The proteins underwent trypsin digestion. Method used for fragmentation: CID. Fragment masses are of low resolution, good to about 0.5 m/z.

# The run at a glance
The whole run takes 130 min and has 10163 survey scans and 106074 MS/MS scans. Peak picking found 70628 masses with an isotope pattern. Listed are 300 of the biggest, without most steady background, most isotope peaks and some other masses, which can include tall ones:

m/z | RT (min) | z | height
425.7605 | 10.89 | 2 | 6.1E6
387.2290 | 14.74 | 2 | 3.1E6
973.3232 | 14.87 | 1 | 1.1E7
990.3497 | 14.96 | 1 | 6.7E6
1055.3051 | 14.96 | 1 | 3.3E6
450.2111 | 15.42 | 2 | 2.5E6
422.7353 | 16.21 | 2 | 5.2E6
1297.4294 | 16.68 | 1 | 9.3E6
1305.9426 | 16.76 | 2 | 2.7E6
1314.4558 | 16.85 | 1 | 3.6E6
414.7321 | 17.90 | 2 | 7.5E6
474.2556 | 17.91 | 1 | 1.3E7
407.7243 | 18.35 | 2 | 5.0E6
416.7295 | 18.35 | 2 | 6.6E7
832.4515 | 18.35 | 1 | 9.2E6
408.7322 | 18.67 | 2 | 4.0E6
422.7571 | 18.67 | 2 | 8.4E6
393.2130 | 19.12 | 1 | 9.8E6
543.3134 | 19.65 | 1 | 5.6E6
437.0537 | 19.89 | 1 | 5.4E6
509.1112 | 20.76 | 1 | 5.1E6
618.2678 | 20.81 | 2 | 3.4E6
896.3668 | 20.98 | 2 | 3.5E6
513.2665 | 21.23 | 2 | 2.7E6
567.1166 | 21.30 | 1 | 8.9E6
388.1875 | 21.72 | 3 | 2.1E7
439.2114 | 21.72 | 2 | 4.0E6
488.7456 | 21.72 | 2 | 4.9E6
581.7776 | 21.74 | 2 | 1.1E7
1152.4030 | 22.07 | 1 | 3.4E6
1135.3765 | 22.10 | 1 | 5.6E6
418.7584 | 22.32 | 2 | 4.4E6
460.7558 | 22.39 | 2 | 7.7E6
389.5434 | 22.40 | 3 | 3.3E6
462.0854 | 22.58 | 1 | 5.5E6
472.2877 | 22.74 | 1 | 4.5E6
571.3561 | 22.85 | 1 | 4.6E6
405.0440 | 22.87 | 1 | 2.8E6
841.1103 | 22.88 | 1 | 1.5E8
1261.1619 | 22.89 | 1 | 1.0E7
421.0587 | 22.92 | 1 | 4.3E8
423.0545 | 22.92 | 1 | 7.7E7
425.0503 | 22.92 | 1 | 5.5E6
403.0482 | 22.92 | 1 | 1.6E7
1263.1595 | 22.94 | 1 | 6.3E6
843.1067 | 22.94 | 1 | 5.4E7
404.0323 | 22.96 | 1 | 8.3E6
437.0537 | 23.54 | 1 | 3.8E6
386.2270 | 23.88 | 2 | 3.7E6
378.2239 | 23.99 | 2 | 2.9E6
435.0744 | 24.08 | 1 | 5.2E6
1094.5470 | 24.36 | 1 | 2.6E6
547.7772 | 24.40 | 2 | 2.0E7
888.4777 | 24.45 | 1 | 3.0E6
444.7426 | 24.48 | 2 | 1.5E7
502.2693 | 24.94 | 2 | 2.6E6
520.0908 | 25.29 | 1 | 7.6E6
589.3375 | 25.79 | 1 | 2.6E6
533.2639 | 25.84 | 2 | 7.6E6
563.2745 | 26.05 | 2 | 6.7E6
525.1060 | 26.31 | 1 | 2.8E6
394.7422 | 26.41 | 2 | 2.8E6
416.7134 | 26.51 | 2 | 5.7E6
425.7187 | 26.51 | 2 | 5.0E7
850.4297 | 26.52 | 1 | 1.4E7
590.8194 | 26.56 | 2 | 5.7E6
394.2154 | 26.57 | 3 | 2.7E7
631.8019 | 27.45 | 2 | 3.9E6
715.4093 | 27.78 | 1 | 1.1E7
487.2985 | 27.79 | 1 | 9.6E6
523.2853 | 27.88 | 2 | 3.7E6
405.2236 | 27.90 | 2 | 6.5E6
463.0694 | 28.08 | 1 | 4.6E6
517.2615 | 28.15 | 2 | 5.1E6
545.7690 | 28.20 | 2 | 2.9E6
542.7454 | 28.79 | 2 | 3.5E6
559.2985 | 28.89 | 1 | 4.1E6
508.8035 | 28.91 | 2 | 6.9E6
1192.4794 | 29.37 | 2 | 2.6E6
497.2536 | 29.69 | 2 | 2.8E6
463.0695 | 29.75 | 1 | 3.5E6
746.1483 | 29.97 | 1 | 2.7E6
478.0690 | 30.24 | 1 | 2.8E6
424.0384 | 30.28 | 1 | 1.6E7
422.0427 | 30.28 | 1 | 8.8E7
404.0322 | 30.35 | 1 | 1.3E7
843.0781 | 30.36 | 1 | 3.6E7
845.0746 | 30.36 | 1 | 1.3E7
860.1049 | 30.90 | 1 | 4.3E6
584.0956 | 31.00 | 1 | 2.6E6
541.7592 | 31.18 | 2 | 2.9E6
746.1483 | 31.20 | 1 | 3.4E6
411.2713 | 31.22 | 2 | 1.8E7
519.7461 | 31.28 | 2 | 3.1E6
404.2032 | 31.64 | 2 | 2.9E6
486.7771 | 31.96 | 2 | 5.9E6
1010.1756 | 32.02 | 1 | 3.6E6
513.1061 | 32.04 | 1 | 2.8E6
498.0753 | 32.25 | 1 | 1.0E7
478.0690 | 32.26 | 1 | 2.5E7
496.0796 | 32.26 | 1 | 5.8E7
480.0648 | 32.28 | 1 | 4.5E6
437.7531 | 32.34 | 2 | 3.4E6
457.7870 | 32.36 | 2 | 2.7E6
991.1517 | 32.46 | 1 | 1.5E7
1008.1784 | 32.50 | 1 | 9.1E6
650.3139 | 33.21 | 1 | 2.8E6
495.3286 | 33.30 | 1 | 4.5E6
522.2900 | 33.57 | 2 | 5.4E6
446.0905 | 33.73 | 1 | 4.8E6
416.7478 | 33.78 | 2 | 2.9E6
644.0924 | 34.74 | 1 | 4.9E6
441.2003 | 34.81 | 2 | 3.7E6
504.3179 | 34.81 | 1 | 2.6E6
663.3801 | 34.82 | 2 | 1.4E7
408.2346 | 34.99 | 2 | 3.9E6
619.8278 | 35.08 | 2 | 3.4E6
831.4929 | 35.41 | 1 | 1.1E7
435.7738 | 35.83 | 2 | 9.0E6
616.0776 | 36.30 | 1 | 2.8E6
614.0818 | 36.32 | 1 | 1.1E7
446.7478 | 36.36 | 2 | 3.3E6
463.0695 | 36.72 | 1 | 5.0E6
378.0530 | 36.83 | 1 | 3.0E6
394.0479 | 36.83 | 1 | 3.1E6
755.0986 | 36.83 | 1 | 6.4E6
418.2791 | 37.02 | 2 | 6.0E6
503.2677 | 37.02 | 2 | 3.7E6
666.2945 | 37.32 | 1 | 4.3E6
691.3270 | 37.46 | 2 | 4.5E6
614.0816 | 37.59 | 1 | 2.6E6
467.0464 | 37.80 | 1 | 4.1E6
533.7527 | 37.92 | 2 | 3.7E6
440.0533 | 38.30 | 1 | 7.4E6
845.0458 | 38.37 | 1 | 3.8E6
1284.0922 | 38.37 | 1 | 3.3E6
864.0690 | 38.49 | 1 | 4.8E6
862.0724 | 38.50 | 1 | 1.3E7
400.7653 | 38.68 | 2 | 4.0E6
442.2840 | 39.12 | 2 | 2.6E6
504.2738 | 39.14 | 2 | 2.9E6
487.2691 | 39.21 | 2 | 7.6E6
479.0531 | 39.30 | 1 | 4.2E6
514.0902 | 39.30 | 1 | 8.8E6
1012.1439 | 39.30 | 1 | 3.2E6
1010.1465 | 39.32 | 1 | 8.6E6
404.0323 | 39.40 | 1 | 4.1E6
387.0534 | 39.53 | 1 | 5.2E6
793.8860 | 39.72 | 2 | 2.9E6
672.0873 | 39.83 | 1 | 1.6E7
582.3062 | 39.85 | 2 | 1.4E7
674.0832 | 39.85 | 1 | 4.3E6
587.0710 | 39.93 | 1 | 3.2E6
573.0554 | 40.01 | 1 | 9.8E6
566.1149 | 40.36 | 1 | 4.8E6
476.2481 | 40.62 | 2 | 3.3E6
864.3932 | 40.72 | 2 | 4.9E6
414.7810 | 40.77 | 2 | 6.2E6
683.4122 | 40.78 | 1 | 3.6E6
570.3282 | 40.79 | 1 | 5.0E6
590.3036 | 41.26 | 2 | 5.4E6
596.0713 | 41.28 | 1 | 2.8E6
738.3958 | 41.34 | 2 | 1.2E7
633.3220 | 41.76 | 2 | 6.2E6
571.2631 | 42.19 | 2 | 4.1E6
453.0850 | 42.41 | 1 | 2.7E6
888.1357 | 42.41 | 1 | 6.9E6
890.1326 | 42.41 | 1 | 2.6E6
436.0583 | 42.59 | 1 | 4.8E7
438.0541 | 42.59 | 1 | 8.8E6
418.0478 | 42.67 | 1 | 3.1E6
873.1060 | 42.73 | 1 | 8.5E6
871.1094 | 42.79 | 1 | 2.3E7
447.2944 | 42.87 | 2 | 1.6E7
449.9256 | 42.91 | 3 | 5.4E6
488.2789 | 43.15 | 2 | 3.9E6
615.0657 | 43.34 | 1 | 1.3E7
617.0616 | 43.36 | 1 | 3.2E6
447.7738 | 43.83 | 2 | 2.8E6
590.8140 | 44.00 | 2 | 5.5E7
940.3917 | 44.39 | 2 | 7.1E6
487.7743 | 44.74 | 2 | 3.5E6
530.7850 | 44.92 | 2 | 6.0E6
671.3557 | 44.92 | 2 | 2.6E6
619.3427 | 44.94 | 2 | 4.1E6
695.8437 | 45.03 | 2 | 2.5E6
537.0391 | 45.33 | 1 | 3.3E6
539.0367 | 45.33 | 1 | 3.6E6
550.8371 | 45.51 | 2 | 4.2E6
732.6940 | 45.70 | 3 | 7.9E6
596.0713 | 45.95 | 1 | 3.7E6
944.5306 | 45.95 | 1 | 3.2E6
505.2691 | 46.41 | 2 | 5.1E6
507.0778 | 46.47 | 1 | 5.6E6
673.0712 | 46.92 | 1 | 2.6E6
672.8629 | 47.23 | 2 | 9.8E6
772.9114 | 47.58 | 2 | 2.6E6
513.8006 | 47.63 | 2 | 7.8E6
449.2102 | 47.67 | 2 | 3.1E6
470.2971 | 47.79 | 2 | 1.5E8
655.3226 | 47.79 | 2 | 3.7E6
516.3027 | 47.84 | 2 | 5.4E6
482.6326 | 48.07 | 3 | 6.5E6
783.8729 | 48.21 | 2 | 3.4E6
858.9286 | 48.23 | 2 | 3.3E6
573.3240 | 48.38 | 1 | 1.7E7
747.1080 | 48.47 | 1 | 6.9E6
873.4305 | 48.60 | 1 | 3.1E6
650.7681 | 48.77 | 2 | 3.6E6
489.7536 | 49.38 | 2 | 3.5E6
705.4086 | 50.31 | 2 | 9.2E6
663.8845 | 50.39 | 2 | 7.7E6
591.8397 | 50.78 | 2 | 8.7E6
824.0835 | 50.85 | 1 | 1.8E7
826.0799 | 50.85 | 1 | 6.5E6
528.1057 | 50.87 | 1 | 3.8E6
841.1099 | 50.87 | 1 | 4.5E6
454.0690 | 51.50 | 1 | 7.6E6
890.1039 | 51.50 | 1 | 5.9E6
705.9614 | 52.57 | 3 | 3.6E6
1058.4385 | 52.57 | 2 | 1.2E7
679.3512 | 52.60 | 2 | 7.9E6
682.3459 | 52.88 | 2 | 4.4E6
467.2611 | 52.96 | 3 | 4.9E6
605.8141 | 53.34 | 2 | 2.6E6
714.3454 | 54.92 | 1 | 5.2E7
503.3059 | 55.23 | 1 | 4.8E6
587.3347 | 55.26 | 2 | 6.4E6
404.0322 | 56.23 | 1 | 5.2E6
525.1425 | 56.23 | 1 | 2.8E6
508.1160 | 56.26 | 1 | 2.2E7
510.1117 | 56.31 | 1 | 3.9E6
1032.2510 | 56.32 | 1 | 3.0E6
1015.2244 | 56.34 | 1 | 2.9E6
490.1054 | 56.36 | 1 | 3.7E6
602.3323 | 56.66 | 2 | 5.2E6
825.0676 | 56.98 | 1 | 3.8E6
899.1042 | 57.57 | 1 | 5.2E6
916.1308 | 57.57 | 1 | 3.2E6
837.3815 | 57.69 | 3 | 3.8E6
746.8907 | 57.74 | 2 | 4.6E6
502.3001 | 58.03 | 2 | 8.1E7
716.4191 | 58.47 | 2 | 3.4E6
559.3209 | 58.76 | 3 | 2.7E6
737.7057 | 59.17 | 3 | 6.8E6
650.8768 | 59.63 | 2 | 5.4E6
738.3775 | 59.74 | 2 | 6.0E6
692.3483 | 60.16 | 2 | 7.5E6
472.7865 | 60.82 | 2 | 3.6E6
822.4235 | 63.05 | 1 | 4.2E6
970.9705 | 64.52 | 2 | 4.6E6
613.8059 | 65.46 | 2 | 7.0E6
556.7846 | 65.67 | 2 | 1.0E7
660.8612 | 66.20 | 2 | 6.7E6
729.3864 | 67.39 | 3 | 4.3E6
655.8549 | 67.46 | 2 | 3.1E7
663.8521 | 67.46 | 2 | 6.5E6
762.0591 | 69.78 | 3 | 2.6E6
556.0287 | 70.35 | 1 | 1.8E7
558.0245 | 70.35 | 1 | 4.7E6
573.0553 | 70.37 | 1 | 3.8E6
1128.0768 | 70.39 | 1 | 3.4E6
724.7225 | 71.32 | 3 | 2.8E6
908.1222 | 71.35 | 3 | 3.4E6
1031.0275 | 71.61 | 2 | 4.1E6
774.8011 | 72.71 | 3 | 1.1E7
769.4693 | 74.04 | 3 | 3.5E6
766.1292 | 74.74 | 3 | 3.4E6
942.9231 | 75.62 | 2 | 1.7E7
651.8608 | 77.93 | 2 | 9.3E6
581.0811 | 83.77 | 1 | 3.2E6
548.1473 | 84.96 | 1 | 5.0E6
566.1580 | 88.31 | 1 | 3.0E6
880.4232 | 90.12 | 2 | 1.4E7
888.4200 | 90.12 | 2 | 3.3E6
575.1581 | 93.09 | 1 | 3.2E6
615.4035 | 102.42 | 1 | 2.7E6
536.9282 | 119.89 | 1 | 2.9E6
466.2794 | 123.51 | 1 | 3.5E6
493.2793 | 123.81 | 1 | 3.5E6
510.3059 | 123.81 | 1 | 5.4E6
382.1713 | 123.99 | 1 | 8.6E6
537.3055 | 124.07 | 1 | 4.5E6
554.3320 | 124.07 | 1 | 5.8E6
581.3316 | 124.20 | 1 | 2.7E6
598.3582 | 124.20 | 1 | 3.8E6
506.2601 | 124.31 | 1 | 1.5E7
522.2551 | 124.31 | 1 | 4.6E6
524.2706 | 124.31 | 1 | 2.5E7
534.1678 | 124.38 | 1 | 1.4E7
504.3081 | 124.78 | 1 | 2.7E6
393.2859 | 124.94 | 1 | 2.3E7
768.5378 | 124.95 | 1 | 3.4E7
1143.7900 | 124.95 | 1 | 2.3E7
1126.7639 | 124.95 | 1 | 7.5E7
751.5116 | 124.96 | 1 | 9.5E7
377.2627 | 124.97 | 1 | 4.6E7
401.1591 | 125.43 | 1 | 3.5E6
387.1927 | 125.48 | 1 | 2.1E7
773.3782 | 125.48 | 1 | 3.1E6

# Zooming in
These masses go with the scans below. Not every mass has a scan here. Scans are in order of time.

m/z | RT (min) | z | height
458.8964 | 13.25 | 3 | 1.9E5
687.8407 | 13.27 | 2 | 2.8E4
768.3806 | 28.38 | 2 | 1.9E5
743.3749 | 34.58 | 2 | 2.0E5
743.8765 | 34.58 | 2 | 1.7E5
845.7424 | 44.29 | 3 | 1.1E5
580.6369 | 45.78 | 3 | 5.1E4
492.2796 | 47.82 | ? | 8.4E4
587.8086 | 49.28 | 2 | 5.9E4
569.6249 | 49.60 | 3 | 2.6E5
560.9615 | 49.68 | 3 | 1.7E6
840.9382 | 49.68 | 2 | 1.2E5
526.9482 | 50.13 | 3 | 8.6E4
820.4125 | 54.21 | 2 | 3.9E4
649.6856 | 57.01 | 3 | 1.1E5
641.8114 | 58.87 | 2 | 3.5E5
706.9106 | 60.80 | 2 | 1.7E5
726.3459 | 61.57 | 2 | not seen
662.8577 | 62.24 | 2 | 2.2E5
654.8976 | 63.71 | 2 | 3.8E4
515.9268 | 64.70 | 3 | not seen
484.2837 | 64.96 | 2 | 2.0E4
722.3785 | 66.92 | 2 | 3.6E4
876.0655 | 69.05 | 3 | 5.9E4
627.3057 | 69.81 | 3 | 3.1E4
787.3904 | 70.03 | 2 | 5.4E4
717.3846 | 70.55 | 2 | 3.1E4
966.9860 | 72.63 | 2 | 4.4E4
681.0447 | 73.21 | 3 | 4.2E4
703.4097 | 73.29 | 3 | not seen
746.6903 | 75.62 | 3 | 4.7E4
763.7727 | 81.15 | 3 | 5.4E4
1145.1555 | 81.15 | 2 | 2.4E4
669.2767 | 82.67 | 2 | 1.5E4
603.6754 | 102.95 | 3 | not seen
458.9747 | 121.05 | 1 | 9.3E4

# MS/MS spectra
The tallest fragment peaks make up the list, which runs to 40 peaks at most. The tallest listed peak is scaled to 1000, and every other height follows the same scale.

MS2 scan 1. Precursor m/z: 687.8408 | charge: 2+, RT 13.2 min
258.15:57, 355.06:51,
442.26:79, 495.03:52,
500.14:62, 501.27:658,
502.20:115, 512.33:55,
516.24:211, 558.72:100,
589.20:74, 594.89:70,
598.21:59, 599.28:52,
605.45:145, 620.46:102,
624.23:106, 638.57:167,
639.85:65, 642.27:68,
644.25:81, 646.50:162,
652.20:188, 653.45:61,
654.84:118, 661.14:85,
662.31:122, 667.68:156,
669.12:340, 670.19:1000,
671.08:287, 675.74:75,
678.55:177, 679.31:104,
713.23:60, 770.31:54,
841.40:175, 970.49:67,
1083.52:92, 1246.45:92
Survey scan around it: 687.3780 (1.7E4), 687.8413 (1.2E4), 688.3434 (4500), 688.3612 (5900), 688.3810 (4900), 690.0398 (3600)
Explained peaks: 512.33 = y_4; 516.24 = b_4-H2O; 599.28 = y_5; 605.45 = b_5; 624.23 = y_11++; 644.25 = b_6-H2O; 662.31 = b_6; 713.23 = y_6; 770.31 = y_7; 841.40 = y_8; 970.49 = y_9; 1083.52 = y_10; 1246.45 = y_11
Candidates, best first: {"KYIEAGNSEHAR": 0.99}

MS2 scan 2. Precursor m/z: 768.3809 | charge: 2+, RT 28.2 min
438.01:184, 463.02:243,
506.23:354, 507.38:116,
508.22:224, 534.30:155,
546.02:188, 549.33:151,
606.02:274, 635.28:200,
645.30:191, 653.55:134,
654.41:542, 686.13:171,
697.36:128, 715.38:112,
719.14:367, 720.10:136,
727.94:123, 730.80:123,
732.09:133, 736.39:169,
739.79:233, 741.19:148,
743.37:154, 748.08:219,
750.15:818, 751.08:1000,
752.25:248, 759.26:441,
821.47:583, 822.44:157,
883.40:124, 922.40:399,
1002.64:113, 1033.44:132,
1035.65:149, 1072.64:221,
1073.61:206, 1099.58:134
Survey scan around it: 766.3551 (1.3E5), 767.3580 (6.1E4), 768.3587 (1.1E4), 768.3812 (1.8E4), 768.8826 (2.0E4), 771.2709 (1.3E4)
Explained peaks: 534.30 = y_5; 635.28 = y_6; 654.41 = y_13++; 697.36 = b_7-H2O; 715.38 = b_7; 719.14 = y_14++; 759.26 = precursor-H2O++; 821.47 = y_8; 822.44 = y_8 isotope; 883.40 = b_9-H2O; 922.40 = y_9; 1002.64 = b_10; 1035.65 = y_10
Candidates, best first: {"VEQGSLTGETSSVNK": 0.99}

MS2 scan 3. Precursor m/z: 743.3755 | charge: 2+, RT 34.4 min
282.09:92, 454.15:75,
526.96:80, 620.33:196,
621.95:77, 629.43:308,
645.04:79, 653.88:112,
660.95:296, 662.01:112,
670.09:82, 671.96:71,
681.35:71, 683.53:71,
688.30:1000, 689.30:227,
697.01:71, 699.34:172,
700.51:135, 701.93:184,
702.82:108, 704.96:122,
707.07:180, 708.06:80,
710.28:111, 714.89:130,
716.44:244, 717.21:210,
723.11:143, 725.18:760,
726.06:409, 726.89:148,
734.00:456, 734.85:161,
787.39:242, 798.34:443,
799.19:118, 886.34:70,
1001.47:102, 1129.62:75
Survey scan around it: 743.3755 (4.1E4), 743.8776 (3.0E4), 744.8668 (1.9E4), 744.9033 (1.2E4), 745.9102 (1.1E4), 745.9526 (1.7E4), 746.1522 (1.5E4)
Explained peaks: 629.43 = y_11++; 681.35 = b_6-H2O; 688.30 = y_6; 689.30 = y_6 isotope; 699.34 = b_6; 734.00 = precursor-H2O++; 787.39 = y_7; 798.34 = b_7; 799.19 = b_7 isotope; 886.34 = y_8; 1001.47 = y_9; 1129.62 = y_10
Candidates, best first: {"VEQQDVVPSEEVK": 0.99}

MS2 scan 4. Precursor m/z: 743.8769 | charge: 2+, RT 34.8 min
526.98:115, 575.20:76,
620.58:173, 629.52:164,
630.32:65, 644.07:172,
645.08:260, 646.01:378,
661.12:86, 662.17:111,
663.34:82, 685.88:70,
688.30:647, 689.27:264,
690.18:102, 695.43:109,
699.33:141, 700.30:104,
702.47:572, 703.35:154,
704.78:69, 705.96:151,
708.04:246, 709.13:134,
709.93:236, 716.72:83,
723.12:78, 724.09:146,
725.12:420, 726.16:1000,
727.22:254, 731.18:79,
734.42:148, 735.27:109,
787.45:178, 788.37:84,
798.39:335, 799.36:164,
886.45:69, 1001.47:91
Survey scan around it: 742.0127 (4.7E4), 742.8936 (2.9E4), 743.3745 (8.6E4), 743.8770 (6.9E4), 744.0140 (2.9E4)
Explained peaks: 629.52 = y_11++; 688.30 = y_6; 689.27 = y_6 isotope; 699.33 = b_6; 734.42 = precursor-H2O++; 787.45 = y_7; 788.37 = y_7 isotope; 798.39 = b_7; 799.36 = b_7 isotope; 886.45 = y_8; 1001.47 = y_9
Candidates, best first: {"VEQQDVVPSEEVK as its M+1 isotope": 0.85, "other": 0.15}

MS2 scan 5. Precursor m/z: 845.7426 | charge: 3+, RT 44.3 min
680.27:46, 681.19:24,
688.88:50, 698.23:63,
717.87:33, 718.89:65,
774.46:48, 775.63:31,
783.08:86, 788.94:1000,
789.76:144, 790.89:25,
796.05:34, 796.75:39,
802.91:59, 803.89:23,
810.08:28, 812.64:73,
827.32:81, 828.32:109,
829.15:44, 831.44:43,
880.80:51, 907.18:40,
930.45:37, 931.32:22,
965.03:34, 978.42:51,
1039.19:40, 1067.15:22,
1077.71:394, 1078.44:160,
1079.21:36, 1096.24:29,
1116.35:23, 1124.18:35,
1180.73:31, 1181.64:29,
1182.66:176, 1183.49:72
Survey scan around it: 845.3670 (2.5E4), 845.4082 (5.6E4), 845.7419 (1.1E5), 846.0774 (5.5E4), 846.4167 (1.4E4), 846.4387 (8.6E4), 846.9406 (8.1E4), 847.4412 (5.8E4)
Explained peaks: 774.46 = y_6; 775.63 = y_6 isotope; 783.08 = y_22-H2O+++ or y_22-NH3+++; 788.94 = y_22+++; 802.91 = b_16++; 831.44 = b_17++; 930.45 = y_8; 931.32 = y_8 isotope; 1077.71 = y_20++; 1124.18 = b_22++; 1180.73 = b_23++; 1182.66 = y_22++
Candidates, best first: {"VAPLPEDRPAEDGAGEGVNEQDLR as its M+1 isotope": 0.90}

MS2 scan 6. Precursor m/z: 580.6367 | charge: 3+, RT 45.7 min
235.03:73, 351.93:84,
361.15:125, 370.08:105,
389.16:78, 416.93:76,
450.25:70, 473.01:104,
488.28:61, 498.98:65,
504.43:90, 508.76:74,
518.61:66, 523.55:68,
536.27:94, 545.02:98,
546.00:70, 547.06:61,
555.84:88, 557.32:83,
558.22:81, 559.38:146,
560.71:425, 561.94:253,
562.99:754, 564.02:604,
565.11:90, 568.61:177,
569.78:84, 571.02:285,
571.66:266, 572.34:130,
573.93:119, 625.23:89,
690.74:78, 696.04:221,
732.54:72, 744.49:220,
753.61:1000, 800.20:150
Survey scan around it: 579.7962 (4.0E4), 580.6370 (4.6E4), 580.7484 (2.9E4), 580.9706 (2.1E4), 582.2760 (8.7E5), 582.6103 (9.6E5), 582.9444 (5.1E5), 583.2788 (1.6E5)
Explained peaks: 235.03 = b_2; 389.16 = b_4-H2O; 557.32 = y_15+++; 559.38 = y_10++; 560.71 = b_11++; 696.04 = y_13++; 753.61 = y_14++
Candidates, best first: {"AYDGTDASKPIYVAIR": 0.90}

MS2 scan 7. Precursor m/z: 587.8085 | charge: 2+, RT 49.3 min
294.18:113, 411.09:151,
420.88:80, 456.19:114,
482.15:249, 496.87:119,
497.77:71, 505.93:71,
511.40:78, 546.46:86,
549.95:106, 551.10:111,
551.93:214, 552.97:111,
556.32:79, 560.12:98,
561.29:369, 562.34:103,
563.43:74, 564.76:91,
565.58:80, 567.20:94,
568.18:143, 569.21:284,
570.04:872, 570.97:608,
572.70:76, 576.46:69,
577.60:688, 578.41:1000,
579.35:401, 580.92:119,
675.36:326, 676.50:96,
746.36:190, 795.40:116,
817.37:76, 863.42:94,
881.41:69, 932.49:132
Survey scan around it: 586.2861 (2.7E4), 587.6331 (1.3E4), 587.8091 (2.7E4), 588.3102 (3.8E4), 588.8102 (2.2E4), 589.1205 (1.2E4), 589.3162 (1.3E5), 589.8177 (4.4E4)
Explained peaks: 294.18 = y_2; 411.09 = b_4-H2O; 482.15 = b_5-H2O; 561.29 = y_5; 562.34 = y_5 isotope; 578.41 = precursor-H2O++; 675.36 = y_6; 676.50 = y_6 isotope; 746.36 = y_7; 817.37 = y_8; 863.42 = b_9-H2O; 881.41 = b_9; 932.49 = y_9
Candidates, best first: {"ELDAANPGIFK": 0.98}

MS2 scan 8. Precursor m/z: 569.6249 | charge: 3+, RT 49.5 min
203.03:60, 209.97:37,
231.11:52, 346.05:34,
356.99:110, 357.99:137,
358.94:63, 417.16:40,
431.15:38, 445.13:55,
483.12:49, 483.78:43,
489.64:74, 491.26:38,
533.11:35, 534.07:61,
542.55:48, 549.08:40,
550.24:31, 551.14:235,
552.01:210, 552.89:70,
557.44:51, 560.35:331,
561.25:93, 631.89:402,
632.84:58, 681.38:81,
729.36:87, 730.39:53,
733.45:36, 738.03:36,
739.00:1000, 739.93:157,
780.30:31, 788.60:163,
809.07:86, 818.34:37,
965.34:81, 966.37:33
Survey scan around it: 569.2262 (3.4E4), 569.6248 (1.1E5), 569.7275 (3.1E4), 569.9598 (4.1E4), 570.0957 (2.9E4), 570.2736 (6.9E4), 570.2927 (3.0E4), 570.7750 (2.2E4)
Explained peaks: 203.03 = a_2; 231.11 = b_2; 346.05 = b_3; 417.16 = a_4; 445.13 = b_4; 483.12 = y_8++; 489.64 = b_9++; 631.89 = y_11++; 681.38 = y_12++; 729.36 = y_6; 730.39 = y_6 isotope; 739.00 = y_13++; 788.60 = y_14++; 965.34 = y_8; 966.37 = y_8 isotope
Candidates, best first: {"MVDVPLSHVPEPVC(cam)K": 0.99}

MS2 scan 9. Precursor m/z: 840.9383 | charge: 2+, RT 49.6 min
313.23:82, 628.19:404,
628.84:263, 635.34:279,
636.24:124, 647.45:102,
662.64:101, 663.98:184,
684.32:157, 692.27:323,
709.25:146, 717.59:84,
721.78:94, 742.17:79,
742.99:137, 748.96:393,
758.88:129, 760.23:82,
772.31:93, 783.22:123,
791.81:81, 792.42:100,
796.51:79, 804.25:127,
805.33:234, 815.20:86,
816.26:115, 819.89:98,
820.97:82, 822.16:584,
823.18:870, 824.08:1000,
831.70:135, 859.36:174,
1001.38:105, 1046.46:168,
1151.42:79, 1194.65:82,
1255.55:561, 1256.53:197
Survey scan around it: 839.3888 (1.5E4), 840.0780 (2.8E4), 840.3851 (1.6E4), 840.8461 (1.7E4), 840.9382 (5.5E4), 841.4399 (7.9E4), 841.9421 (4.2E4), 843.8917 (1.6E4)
Explained peaks: 628.19 = y_11++; 635.34 = y_5; 636.24 = y_5 isotope; 663.98 = y_12++; 692.27 = y_13++; 709.25 = b_8; 748.96 = y_14++; 772.31 = y_6; 831.70 = precursor-H2O++; 859.36 = y_7; 1046.46 = b_11; 1255.55 = y_11; 1256.53 = y_11 isotope
Candidates, best first: {"IAIGAPGELSHPDTFR": 0.99}

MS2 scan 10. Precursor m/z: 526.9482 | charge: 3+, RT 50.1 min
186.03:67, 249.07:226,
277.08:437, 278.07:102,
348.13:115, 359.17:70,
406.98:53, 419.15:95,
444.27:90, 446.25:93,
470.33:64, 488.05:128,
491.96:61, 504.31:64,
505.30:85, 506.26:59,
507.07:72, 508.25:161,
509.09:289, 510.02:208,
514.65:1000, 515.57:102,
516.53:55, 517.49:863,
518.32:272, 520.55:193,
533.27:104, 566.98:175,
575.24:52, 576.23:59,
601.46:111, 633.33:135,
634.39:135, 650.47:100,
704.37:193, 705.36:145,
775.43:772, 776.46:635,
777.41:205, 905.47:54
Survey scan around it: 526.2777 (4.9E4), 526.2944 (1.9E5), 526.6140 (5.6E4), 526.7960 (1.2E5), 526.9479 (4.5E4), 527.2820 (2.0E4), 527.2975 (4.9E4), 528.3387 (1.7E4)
Explained peaks: 359.17 = y_3; 444.27 = b_9++; 446.25 = y_4; 470.33 = b_4-H2O; 488.05 = b_10++ or b_4; 514.65 = b_11-H2O++; 533.27 = y_5; 566.98 = b_12++; 575.24 = b_5; 601.46 = b_13-H2O++
Candidates, best first: {"FIQVSALGASASSPSR as its M+1 isotope": 0.80, "other": 0.20}

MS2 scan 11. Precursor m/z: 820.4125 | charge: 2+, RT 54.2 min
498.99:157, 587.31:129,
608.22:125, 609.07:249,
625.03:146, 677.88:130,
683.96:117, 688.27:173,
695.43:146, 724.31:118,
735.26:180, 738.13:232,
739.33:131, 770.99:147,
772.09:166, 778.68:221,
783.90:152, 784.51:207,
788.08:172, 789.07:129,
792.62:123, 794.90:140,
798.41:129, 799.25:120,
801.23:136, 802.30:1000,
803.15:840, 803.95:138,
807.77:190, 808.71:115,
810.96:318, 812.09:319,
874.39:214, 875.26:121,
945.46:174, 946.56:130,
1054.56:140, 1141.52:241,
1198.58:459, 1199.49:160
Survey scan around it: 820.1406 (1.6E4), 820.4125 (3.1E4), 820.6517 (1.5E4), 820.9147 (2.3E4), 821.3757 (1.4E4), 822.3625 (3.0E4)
Explained peaks: 677.88 = y_13++; 688.27 = y_6; 695.43 = b_8; 810.96 = precursor-H2O++; 874.39 = y_7; 875.26 = y_7 isotope; 945.46 = y_8; 946.56 = y_8 isotope; 1141.52 = y_10; 1198.58 = y_11; 1199.49 = y_11 isotope
Candidates, best first: {"AVDGVGPVAWDNNVAR": 0.99}

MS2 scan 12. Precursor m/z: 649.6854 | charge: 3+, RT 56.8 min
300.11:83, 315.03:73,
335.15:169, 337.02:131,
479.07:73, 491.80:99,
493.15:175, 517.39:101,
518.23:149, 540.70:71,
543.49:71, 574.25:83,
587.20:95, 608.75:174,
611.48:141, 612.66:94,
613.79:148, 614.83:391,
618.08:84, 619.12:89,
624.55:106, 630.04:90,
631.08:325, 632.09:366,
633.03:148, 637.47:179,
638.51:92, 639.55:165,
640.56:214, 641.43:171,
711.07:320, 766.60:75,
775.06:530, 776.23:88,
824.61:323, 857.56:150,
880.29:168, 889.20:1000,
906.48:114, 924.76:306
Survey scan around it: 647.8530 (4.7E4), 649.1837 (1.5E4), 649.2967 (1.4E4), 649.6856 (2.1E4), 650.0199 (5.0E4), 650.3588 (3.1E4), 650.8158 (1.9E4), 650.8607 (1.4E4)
Explained peaks: 300.11 = b_3; 518.23 = y_9++; 574.25 = y_10++; 630.04 = y_11-H2O++; 711.07 = y_13++; 775.06 = y_14++; 824.61 = y_15++; 857.56 = b_16++; 889.20 = y_16++; 906.48 = y_8; 924.76 = y_17++
Candidates, best first: {"VAEVQGSEIKPFVESLSK": 0.99}

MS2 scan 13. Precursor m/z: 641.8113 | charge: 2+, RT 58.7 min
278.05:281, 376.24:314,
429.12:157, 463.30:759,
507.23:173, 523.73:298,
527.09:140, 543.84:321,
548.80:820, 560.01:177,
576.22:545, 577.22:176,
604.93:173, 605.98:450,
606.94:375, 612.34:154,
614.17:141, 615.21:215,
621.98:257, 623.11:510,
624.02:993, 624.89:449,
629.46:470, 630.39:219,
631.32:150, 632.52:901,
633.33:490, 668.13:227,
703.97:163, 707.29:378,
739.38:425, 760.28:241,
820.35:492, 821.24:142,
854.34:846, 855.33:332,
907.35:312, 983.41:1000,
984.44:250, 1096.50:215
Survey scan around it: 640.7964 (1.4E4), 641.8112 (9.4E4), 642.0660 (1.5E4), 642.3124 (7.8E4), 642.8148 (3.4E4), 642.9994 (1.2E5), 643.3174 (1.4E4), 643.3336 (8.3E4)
Explained peaks: 376.24 = y_4; 429.12 = b_4; 463.30 = y_5; 548.80 = y_10++; 576.22 = y_6; 577.22 = y_6 isotope; 632.52 = precursor-H2O++; 707.29 = b_6; 739.38 = y_7; 820.35 = b_7; 821.24 = b_7 isotope; 854.34 = y_8; 855.33 = y_8 isotope; 907.35 = b_8; 983.41 = y_9; 984.44 = y_9 isotope; 1096.50 = y_10
Candidates, best first: {"ADIEDYLSSAAK": 0.99}

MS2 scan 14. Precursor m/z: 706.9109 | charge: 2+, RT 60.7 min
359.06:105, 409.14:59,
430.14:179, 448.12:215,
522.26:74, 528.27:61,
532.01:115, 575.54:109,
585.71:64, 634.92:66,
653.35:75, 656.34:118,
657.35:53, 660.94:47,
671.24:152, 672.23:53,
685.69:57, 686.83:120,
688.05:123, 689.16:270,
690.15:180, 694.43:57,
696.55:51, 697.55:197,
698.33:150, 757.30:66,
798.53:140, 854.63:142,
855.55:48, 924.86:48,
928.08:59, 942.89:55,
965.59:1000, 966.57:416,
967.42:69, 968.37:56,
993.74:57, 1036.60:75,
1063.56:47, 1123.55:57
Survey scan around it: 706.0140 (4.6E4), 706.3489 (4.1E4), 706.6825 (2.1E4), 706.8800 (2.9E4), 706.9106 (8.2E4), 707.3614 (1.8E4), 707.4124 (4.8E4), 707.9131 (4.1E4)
Explained peaks: 359.06 = b_4-H2O; 430.14 = b_5-H2O; 448.12 = b_5; 656.34 = y_6; 657.35 = y_6 isotope; 671.24 = y_13++; 757.30 = b_8; 965.59 = y_9; 966.57 = y_9 isotope; 1036.60 = y_10; 1123.55 = y_11
Candidates, best first: {"AFASAPVIPIAVEK": 0.99}

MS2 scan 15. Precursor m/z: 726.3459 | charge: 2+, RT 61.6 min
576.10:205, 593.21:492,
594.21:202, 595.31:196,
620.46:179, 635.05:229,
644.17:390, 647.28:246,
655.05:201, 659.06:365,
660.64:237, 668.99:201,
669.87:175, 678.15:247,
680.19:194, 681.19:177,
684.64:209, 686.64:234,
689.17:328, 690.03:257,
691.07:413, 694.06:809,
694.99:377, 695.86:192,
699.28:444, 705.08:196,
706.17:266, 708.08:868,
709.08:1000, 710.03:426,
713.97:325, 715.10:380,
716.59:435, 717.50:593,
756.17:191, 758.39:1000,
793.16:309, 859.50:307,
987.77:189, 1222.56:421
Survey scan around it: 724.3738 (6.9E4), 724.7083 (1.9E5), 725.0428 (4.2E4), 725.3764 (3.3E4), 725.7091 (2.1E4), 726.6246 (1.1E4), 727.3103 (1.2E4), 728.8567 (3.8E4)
Explained peaks: nothing assigned
Candidates, best first: no peptide assigned

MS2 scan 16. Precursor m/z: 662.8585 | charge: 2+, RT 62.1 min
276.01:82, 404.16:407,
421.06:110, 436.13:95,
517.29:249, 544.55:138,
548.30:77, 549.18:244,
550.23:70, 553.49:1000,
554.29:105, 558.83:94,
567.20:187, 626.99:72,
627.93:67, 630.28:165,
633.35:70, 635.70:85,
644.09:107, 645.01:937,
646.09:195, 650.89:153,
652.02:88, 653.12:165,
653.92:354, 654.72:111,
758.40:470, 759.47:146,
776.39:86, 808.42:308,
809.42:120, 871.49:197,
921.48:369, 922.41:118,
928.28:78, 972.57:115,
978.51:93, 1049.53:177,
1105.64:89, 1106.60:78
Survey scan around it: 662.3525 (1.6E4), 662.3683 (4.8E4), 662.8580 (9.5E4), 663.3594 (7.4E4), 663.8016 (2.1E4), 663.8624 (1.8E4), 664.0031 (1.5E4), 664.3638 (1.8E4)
Explained peaks: 276.01 = y_2; 404.16 = y_4; 436.13 = b_5-H2O; 517.29 = y_5; 549.18 = b_6-H2O; 558.83 = y_11++; 567.20 = b_6; 630.28 = y_6; 653.92 = precursor-H2O++; 758.40 = y_7; 759.47 = y_7 isotope; 808.42 = b_8; 809.42 = b_8 isotope; 871.49 = y_8; 921.48 = b_9; 922.41 = b_9 isotope; 972.57 = y_9; 978.51 = b_10; 1049.53 = b_11
Candidates, best first: {"(pyro)-QPGSTIQILGAEK": 0.99}

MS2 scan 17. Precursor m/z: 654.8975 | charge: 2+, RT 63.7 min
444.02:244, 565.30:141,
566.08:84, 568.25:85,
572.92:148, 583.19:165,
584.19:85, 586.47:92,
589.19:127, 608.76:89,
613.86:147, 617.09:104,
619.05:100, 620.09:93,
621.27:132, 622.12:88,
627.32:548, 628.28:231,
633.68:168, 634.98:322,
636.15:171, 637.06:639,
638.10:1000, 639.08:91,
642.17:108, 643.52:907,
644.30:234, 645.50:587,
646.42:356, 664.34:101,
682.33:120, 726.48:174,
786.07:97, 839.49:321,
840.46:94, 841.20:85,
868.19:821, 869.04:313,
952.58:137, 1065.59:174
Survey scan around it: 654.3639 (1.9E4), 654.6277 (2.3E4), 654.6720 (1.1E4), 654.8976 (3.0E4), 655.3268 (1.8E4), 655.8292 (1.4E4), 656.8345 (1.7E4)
Explained peaks: 565.30 = b_5-H2O; 583.19 = b_5; 584.19 = b_5 isotope; 627.32 = y_6; 628.28 = y_6 isotope; 645.50 = precursor-H2O++; 664.34 = b_6-H2O; 682.33 = b_6; 726.48 = y_7; 839.49 = y_8; 840.46 = y_8 isotope; 952.58 = y_9; 1065.59 = y_10
Candidates, best first: {"ENLILVPALAQK": 0.90}

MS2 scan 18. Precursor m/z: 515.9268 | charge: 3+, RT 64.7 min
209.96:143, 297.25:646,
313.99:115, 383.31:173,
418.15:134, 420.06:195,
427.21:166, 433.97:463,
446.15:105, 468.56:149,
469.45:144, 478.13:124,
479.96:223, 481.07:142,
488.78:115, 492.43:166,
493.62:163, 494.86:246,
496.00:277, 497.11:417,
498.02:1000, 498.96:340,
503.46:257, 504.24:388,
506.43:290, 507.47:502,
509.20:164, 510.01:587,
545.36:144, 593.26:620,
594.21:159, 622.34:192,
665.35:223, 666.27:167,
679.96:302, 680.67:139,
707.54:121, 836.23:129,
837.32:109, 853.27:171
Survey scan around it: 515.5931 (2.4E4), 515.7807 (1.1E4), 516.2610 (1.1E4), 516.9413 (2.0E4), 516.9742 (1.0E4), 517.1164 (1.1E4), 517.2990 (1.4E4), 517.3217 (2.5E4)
Explained peaks: 297.25 = y_5++; 383.31 = y_3; 418.15 = b_6-H2O++; 420.06 = y_7++; 427.21 = b_6++; 478.13 = y_4-H2O; 496.00 = y_4; 593.26 = y_5; 594.21 = y_5 isotope; 622.34 = y_10++; 679.96 = y_11++; 853.27 = b_6
Candidates, best first: {"WDEQFFVPLAHR as its M+1 isotope": 0.99}

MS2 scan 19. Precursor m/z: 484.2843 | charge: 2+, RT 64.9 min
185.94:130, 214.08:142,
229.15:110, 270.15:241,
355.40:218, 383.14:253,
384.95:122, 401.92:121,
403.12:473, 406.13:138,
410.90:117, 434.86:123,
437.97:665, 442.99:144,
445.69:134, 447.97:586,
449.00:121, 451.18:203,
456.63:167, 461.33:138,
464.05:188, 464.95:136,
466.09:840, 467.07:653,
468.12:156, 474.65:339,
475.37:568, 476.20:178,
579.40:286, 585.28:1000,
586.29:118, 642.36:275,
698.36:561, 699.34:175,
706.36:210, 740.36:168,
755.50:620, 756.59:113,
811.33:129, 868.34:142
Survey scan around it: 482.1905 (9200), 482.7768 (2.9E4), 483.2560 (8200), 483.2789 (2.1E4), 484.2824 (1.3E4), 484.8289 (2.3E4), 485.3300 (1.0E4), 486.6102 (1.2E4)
Explained peaks: 270.15 = b_3; 383.14 = b_4; 406.13 = y_7++; 434.86 = y_8++; 475.37 = precursor-H2O++; 585.28 = y_5; 586.29 = y_5 isotope; 698.36 = y_6; 699.34 = y_6 isotope; 706.36 = a_7; 811.33 = y_7; 868.34 = y_8
Candidates, best first: {"VGLLFGFSK": 0.90}

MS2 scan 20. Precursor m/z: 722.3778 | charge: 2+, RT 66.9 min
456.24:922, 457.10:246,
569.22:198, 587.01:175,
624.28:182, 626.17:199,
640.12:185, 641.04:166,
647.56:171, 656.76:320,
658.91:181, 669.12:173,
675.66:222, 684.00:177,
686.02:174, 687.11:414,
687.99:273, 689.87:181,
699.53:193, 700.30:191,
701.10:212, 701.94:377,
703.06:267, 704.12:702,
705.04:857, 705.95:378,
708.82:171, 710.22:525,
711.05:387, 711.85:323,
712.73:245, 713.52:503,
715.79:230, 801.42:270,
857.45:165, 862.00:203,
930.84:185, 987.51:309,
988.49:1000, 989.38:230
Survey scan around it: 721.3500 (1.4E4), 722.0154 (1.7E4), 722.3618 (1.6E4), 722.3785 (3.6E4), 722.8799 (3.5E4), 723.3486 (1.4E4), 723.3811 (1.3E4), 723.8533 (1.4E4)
Explained peaks: 456.24 = y_4; 569.22 = y_5; 713.52 = precursor-H2O++; 801.42 = y_7; 857.45 = b_8-H2O; 987.51 = y_9; 988.49 = b_9; 989.38 = b_9 isotope
Candidates, best first: {"DEVIGETMIPLAR": 0.99}

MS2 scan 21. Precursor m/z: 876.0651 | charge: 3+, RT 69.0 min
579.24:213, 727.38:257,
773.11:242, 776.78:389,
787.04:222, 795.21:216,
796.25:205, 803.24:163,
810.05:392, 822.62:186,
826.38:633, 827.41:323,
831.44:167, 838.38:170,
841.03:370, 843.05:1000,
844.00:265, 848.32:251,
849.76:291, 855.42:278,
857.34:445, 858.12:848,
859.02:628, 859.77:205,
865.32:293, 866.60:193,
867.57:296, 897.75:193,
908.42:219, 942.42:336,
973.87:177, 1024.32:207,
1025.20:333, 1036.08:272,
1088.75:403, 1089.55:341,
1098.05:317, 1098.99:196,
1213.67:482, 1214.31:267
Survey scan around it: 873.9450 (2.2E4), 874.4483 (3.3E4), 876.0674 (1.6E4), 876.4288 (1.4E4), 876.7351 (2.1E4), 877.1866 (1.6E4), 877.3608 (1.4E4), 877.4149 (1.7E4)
Explained peaks: 579.24 = y_5; 795.21 = y_7; 843.05 = b_15++; 857.34 = b_8; 942.42 = y_8; 973.87 = b_17++; 1024.32 = b_18++; 1098.05 = b_19++; 1213.67 = y_21++
Candidates, best first: {"ISYADVAHPDELDEEFDTFPTSK": 0.90}

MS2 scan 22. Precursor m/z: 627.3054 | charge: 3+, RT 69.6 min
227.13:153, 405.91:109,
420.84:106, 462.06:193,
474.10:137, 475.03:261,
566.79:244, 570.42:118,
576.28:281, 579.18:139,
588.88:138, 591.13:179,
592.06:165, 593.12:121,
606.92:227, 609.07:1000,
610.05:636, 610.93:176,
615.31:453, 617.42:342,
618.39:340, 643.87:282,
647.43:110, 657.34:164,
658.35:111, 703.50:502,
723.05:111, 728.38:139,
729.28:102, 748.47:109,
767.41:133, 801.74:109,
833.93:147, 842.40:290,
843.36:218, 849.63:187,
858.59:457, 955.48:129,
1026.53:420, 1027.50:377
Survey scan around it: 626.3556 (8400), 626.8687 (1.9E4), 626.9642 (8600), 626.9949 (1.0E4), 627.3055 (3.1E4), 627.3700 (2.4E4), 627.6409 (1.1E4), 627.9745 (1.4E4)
Explained peaks: 474.10 = b_10++; 566.79 = b_13++; 576.28 = y_6; 617.42 = b_14++; 643.87 = b_15-H2O++; 647.43 = y_7; 703.50 = b_16++; 723.05 = b_17-H2O++; 748.47 = y_8; 767.41 = b_18++; 858.59 = b_20-H2O++
Candidates, best first: {"FTAEDVAAAAGGATATGASLQ": 0.60, "other": 0.40}

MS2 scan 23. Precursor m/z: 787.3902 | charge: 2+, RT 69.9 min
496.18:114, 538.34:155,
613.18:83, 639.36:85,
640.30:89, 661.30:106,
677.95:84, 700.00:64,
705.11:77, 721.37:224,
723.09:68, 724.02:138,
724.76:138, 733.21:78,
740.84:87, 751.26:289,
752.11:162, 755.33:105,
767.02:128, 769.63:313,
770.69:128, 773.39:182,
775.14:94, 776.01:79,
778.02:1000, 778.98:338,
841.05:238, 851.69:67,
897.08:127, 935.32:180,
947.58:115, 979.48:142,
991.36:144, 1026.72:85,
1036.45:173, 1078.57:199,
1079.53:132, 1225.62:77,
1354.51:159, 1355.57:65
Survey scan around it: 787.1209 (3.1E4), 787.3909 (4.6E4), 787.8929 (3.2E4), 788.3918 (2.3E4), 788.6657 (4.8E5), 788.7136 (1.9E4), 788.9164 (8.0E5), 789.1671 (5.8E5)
Explained peaks: 496.18 = y_4; 538.34 = b_5; 639.36 = b_6; 778.02 = precursor-H2O++; 935.32 = y_9; 979.48 = b_10; 1036.45 = y_10; 1078.57 = b_11; 1079.53 = b_11 isotope; 1225.62 = b_12
Candidates, best first: {"VPVLETPDGAVFESN": 0.99}

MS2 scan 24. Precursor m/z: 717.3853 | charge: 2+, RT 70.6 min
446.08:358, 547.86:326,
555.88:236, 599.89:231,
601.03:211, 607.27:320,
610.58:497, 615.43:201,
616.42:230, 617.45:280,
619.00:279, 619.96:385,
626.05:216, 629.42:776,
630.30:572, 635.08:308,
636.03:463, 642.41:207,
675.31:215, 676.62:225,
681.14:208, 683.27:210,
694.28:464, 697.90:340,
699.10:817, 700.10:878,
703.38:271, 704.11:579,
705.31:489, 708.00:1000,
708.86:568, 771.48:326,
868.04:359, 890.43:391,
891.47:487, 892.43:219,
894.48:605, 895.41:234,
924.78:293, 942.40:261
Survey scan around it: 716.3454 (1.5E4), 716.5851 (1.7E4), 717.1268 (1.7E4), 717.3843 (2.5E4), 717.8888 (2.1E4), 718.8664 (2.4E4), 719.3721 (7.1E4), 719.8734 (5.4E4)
Explained peaks: 607.27 = y_5; 610.58 = y_11++; 694.28 = y_6
Candidates, best first: {"DVGLNQISLFEAK": 0.90}

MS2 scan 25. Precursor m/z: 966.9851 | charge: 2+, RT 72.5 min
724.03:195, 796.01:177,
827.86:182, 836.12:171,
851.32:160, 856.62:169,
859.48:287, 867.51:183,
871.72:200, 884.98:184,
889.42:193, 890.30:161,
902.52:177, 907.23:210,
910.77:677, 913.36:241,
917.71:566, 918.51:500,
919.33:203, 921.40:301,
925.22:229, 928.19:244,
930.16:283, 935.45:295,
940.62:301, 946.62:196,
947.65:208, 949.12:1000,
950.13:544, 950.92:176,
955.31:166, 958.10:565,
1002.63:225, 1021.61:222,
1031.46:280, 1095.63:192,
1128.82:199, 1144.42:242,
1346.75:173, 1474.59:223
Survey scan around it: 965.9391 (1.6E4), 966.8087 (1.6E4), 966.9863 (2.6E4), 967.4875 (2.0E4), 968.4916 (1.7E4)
Explained peaks: 889.42 = y_8; 902.52 = b_8; 955.31 = b_9-H2O; 958.10 = precursor-H2O++; 1031.46 = y_10; 1144.42 = y_11; 1346.75 = y_13; 1474.59 = y_14
Candidates, best first: {"FPTLQSDIAAAANESLER": 0.50, "other": 0.50}

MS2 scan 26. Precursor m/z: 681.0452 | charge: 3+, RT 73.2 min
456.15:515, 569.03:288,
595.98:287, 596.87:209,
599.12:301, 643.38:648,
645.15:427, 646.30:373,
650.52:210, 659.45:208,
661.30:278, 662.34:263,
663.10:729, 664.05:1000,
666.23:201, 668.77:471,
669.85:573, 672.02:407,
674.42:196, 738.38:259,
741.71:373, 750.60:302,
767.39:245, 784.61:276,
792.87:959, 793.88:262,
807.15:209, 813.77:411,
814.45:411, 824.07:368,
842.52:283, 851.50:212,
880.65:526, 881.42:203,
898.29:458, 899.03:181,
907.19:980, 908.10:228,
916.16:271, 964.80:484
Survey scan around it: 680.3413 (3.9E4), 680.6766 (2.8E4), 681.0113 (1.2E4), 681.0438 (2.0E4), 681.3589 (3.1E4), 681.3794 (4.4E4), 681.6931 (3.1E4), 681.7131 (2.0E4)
Explained peaks: 595.98 = b_11++; 643.38 = y_17+++ or b_12-H2O++; 738.38 = y_6; 750.60 = y_13++; 807.15 = y_14++; 842.52 = y_15++; 851.50 = y_7; 907.19 = y_16++; 964.80 = y_17++
Candidates, best first: {"IDEAILHTPTVIDLYSIK": 0.90}

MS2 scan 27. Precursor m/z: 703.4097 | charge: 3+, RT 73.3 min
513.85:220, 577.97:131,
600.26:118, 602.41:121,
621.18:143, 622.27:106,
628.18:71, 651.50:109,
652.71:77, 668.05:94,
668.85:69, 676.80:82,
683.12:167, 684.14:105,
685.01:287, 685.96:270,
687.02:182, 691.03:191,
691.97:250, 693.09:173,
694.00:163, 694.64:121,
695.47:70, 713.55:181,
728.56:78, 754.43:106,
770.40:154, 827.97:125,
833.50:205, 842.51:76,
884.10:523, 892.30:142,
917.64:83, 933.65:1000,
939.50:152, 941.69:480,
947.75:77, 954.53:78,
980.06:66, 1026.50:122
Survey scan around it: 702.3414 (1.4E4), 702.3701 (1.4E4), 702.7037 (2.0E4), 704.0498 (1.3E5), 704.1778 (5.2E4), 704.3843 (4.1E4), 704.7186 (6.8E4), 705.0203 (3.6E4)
Explained peaks: 513.85 = y_9++ or y_14+++; 577.97 = y_10++; 602.41 = y_5; 628.18 = y_17+++; 685.01 = y_12++; 713.55 = y_13++; 754.43 = b_14++; 770.40 = y_14++; 892.30 = y_16++; 941.69 = y_17++; 954.53 = b_9; 1026.50 = y_9
Candidates, best first: {"LLVEDIGTLKPTILC(cam)AVPR": 0.99}

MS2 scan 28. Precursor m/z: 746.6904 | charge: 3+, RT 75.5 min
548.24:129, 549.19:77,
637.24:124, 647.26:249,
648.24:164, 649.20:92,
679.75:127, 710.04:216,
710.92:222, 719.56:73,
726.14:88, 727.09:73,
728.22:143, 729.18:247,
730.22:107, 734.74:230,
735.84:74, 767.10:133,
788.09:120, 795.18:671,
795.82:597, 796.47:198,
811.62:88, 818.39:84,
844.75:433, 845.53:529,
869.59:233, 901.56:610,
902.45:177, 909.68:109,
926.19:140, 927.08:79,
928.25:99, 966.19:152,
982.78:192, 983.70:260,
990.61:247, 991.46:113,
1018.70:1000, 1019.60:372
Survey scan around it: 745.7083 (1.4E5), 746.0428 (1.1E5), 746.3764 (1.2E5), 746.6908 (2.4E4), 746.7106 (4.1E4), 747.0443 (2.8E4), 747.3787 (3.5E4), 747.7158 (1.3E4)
Explained peaks: 788.09 = y_13++; 796.47 = y_6; 869.59 = y_14++; 926.19 = y_15++; 990.61 = y_16++
Candidates, best first: {"WAEIYGDFFKPSSYLEER as its M+1 isotope": 0.80, "other": 0.20}

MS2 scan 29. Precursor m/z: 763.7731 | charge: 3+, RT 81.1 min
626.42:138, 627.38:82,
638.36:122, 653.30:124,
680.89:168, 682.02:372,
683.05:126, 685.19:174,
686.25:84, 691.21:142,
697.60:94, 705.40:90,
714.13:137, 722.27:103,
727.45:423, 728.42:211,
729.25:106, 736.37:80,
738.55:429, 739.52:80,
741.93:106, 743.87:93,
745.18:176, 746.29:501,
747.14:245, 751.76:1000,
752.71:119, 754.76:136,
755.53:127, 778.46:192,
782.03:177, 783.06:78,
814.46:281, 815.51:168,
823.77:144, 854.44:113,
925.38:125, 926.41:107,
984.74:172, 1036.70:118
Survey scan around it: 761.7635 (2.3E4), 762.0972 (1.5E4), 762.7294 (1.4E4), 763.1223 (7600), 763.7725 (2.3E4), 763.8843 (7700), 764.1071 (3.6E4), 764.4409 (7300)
Explained peaks: 626.42 = y_6; 653.30 = b_13++; 682.02 = b_14++; 727.45 = y_7; 728.42 = y_7 isotope; 738.55 = b_15++; 782.03 = b_16++; 814.46 = y_8; 815.51 = y_8 isotope; 854.44 = b_8; 925.38 = b_9
Candidates, best first: {"LSPQLDEAAPVLAGLSTPIVVAK": 0.90}

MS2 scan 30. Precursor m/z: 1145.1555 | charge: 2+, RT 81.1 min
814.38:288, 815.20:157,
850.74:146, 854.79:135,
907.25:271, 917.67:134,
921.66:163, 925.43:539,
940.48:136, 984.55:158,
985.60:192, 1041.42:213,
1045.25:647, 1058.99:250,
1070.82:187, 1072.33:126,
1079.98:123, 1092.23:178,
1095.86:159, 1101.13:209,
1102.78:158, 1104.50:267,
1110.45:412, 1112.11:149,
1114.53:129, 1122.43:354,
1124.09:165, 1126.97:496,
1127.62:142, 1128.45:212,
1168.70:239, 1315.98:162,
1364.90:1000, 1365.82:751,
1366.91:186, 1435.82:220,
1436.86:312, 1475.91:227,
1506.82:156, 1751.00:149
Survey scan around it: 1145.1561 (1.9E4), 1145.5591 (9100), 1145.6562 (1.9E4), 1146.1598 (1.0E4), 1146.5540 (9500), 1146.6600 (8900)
Explained peaks: 814.38 = y_8; 815.20 = y_8 isotope; 907.25 = b_9-H2O; 925.43 = b_9; 984.55 = y_10; 1045.25 = y_21++; 1104.50 = b_11-NH3; 1168.70 = y_12; 1364.90 = y_14; 1365.82 = y_14 isotope; 1435.82 = y_15; 1475.91 = b_15; 1506.82 = y_16; 1751.00 = y_18
Candidates, best first: {"LSPQLDEAAPVLAGLSTPIVVAK": 0.90}

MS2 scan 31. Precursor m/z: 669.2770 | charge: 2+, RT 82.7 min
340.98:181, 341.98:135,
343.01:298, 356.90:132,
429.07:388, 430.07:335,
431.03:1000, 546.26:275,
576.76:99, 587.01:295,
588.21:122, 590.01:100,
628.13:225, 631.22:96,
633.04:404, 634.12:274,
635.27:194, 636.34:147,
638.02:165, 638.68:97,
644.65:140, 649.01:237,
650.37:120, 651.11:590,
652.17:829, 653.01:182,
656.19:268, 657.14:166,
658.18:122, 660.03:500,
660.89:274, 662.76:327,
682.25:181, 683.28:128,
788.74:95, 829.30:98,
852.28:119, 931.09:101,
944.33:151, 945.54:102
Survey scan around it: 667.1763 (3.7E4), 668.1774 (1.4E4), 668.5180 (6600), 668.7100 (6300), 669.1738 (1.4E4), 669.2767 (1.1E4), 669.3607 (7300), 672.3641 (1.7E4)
Explained peaks: 546.26 = y_9++; 656.19 = b_5; 660.03 = precursor-H2O++; 682.25 = y_6; 829.30 = y_7; 944.33 = y_8
Candidates, best first: {"DMFDFFDTSGR": 0.90}

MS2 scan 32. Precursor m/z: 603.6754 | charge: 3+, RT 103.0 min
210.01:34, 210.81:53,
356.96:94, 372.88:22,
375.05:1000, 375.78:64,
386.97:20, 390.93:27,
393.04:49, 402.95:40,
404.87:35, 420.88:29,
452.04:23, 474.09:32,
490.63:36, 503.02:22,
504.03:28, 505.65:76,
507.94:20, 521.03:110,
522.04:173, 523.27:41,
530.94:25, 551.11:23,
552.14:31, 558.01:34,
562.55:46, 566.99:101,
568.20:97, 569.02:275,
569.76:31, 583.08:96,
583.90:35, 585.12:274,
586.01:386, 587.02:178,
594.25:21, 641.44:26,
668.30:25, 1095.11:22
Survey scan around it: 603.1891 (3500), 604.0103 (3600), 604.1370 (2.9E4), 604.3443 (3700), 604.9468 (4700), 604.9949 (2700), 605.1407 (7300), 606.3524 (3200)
Explained peaks: 474.09 = y_4; 569.02 = b_11++; 668.30 = b_13++
Candidates, best first: {"ALLDVLEILVGQAPSDR": 0.60, "other": 0.40}

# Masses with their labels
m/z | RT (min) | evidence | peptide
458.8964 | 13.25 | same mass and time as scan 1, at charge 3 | KYIEAGNSEHAR
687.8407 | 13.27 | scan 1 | KYIEAGNSEHAR
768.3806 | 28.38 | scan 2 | VEQGSLTGETSSVNK
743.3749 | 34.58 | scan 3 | VEQQDVVPSEEVK
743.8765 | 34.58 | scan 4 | VEQQDVVPSEEVK as its M+1 isotope
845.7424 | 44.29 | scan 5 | VAPLPEDRPAEDGAGEGVNEQDLR as its M+1 isotope
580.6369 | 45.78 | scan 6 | AYDGTDASKPIYVAIR
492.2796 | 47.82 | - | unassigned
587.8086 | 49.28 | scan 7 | ELDAANPGIFK
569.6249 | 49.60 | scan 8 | MVDVPLSHVPEPVC(cam)K
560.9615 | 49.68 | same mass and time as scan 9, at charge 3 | IAIGAPGELSHPDTFR
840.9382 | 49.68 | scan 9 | IAIGAPGELSHPDTFR
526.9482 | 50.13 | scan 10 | FIQVSALGASASSPSR as its M+1 isotope (uncertain)
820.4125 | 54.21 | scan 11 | AVDGVGPVAWDNNVAR
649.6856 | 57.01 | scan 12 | VAEVQGSEIKPFVESLSK
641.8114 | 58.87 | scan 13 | ADIEDYLSSAAK
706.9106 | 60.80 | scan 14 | AFASAPVIPIAVEK
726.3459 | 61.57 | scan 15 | unassigned
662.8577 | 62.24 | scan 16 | (pyro)-QPGSTIQILGAEK
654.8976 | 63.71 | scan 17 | ENLILVPALAQK
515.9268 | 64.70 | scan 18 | WDEQFFVPLAHR as its M+1 isotope
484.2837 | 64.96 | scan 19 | VGLLFGFSK
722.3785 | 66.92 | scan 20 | DEVIGETMIPLAR
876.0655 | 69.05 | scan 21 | ISYADVAHPDELDEEFDTFPTSK
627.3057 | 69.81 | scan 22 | FTAEDVAAAAGGATATGASLQ (uncertain)
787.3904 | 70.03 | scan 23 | VPVLETPDGAVFESN
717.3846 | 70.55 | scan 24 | DVGLNQISLFEAK
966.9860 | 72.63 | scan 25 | FPTLQSDIAAAANESLER (uncertain)
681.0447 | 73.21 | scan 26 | IDEAILHTPTVIDLYSIK
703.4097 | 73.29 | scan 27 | LLVEDIGTLKPTILC(cam)AVPR
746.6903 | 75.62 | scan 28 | WAEIYGDFFKPSSYLEER as its M+1 isotope (uncertain)
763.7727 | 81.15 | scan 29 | LSPQLDEAAPVLAGLSTPIVVAK
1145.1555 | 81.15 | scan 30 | LSPQLDEAAPVLAGLSTPIVVAK
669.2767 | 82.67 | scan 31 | DMFDFFDTSGR
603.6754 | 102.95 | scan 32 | ALLDVLEILVGQAPSDR (uncertain)
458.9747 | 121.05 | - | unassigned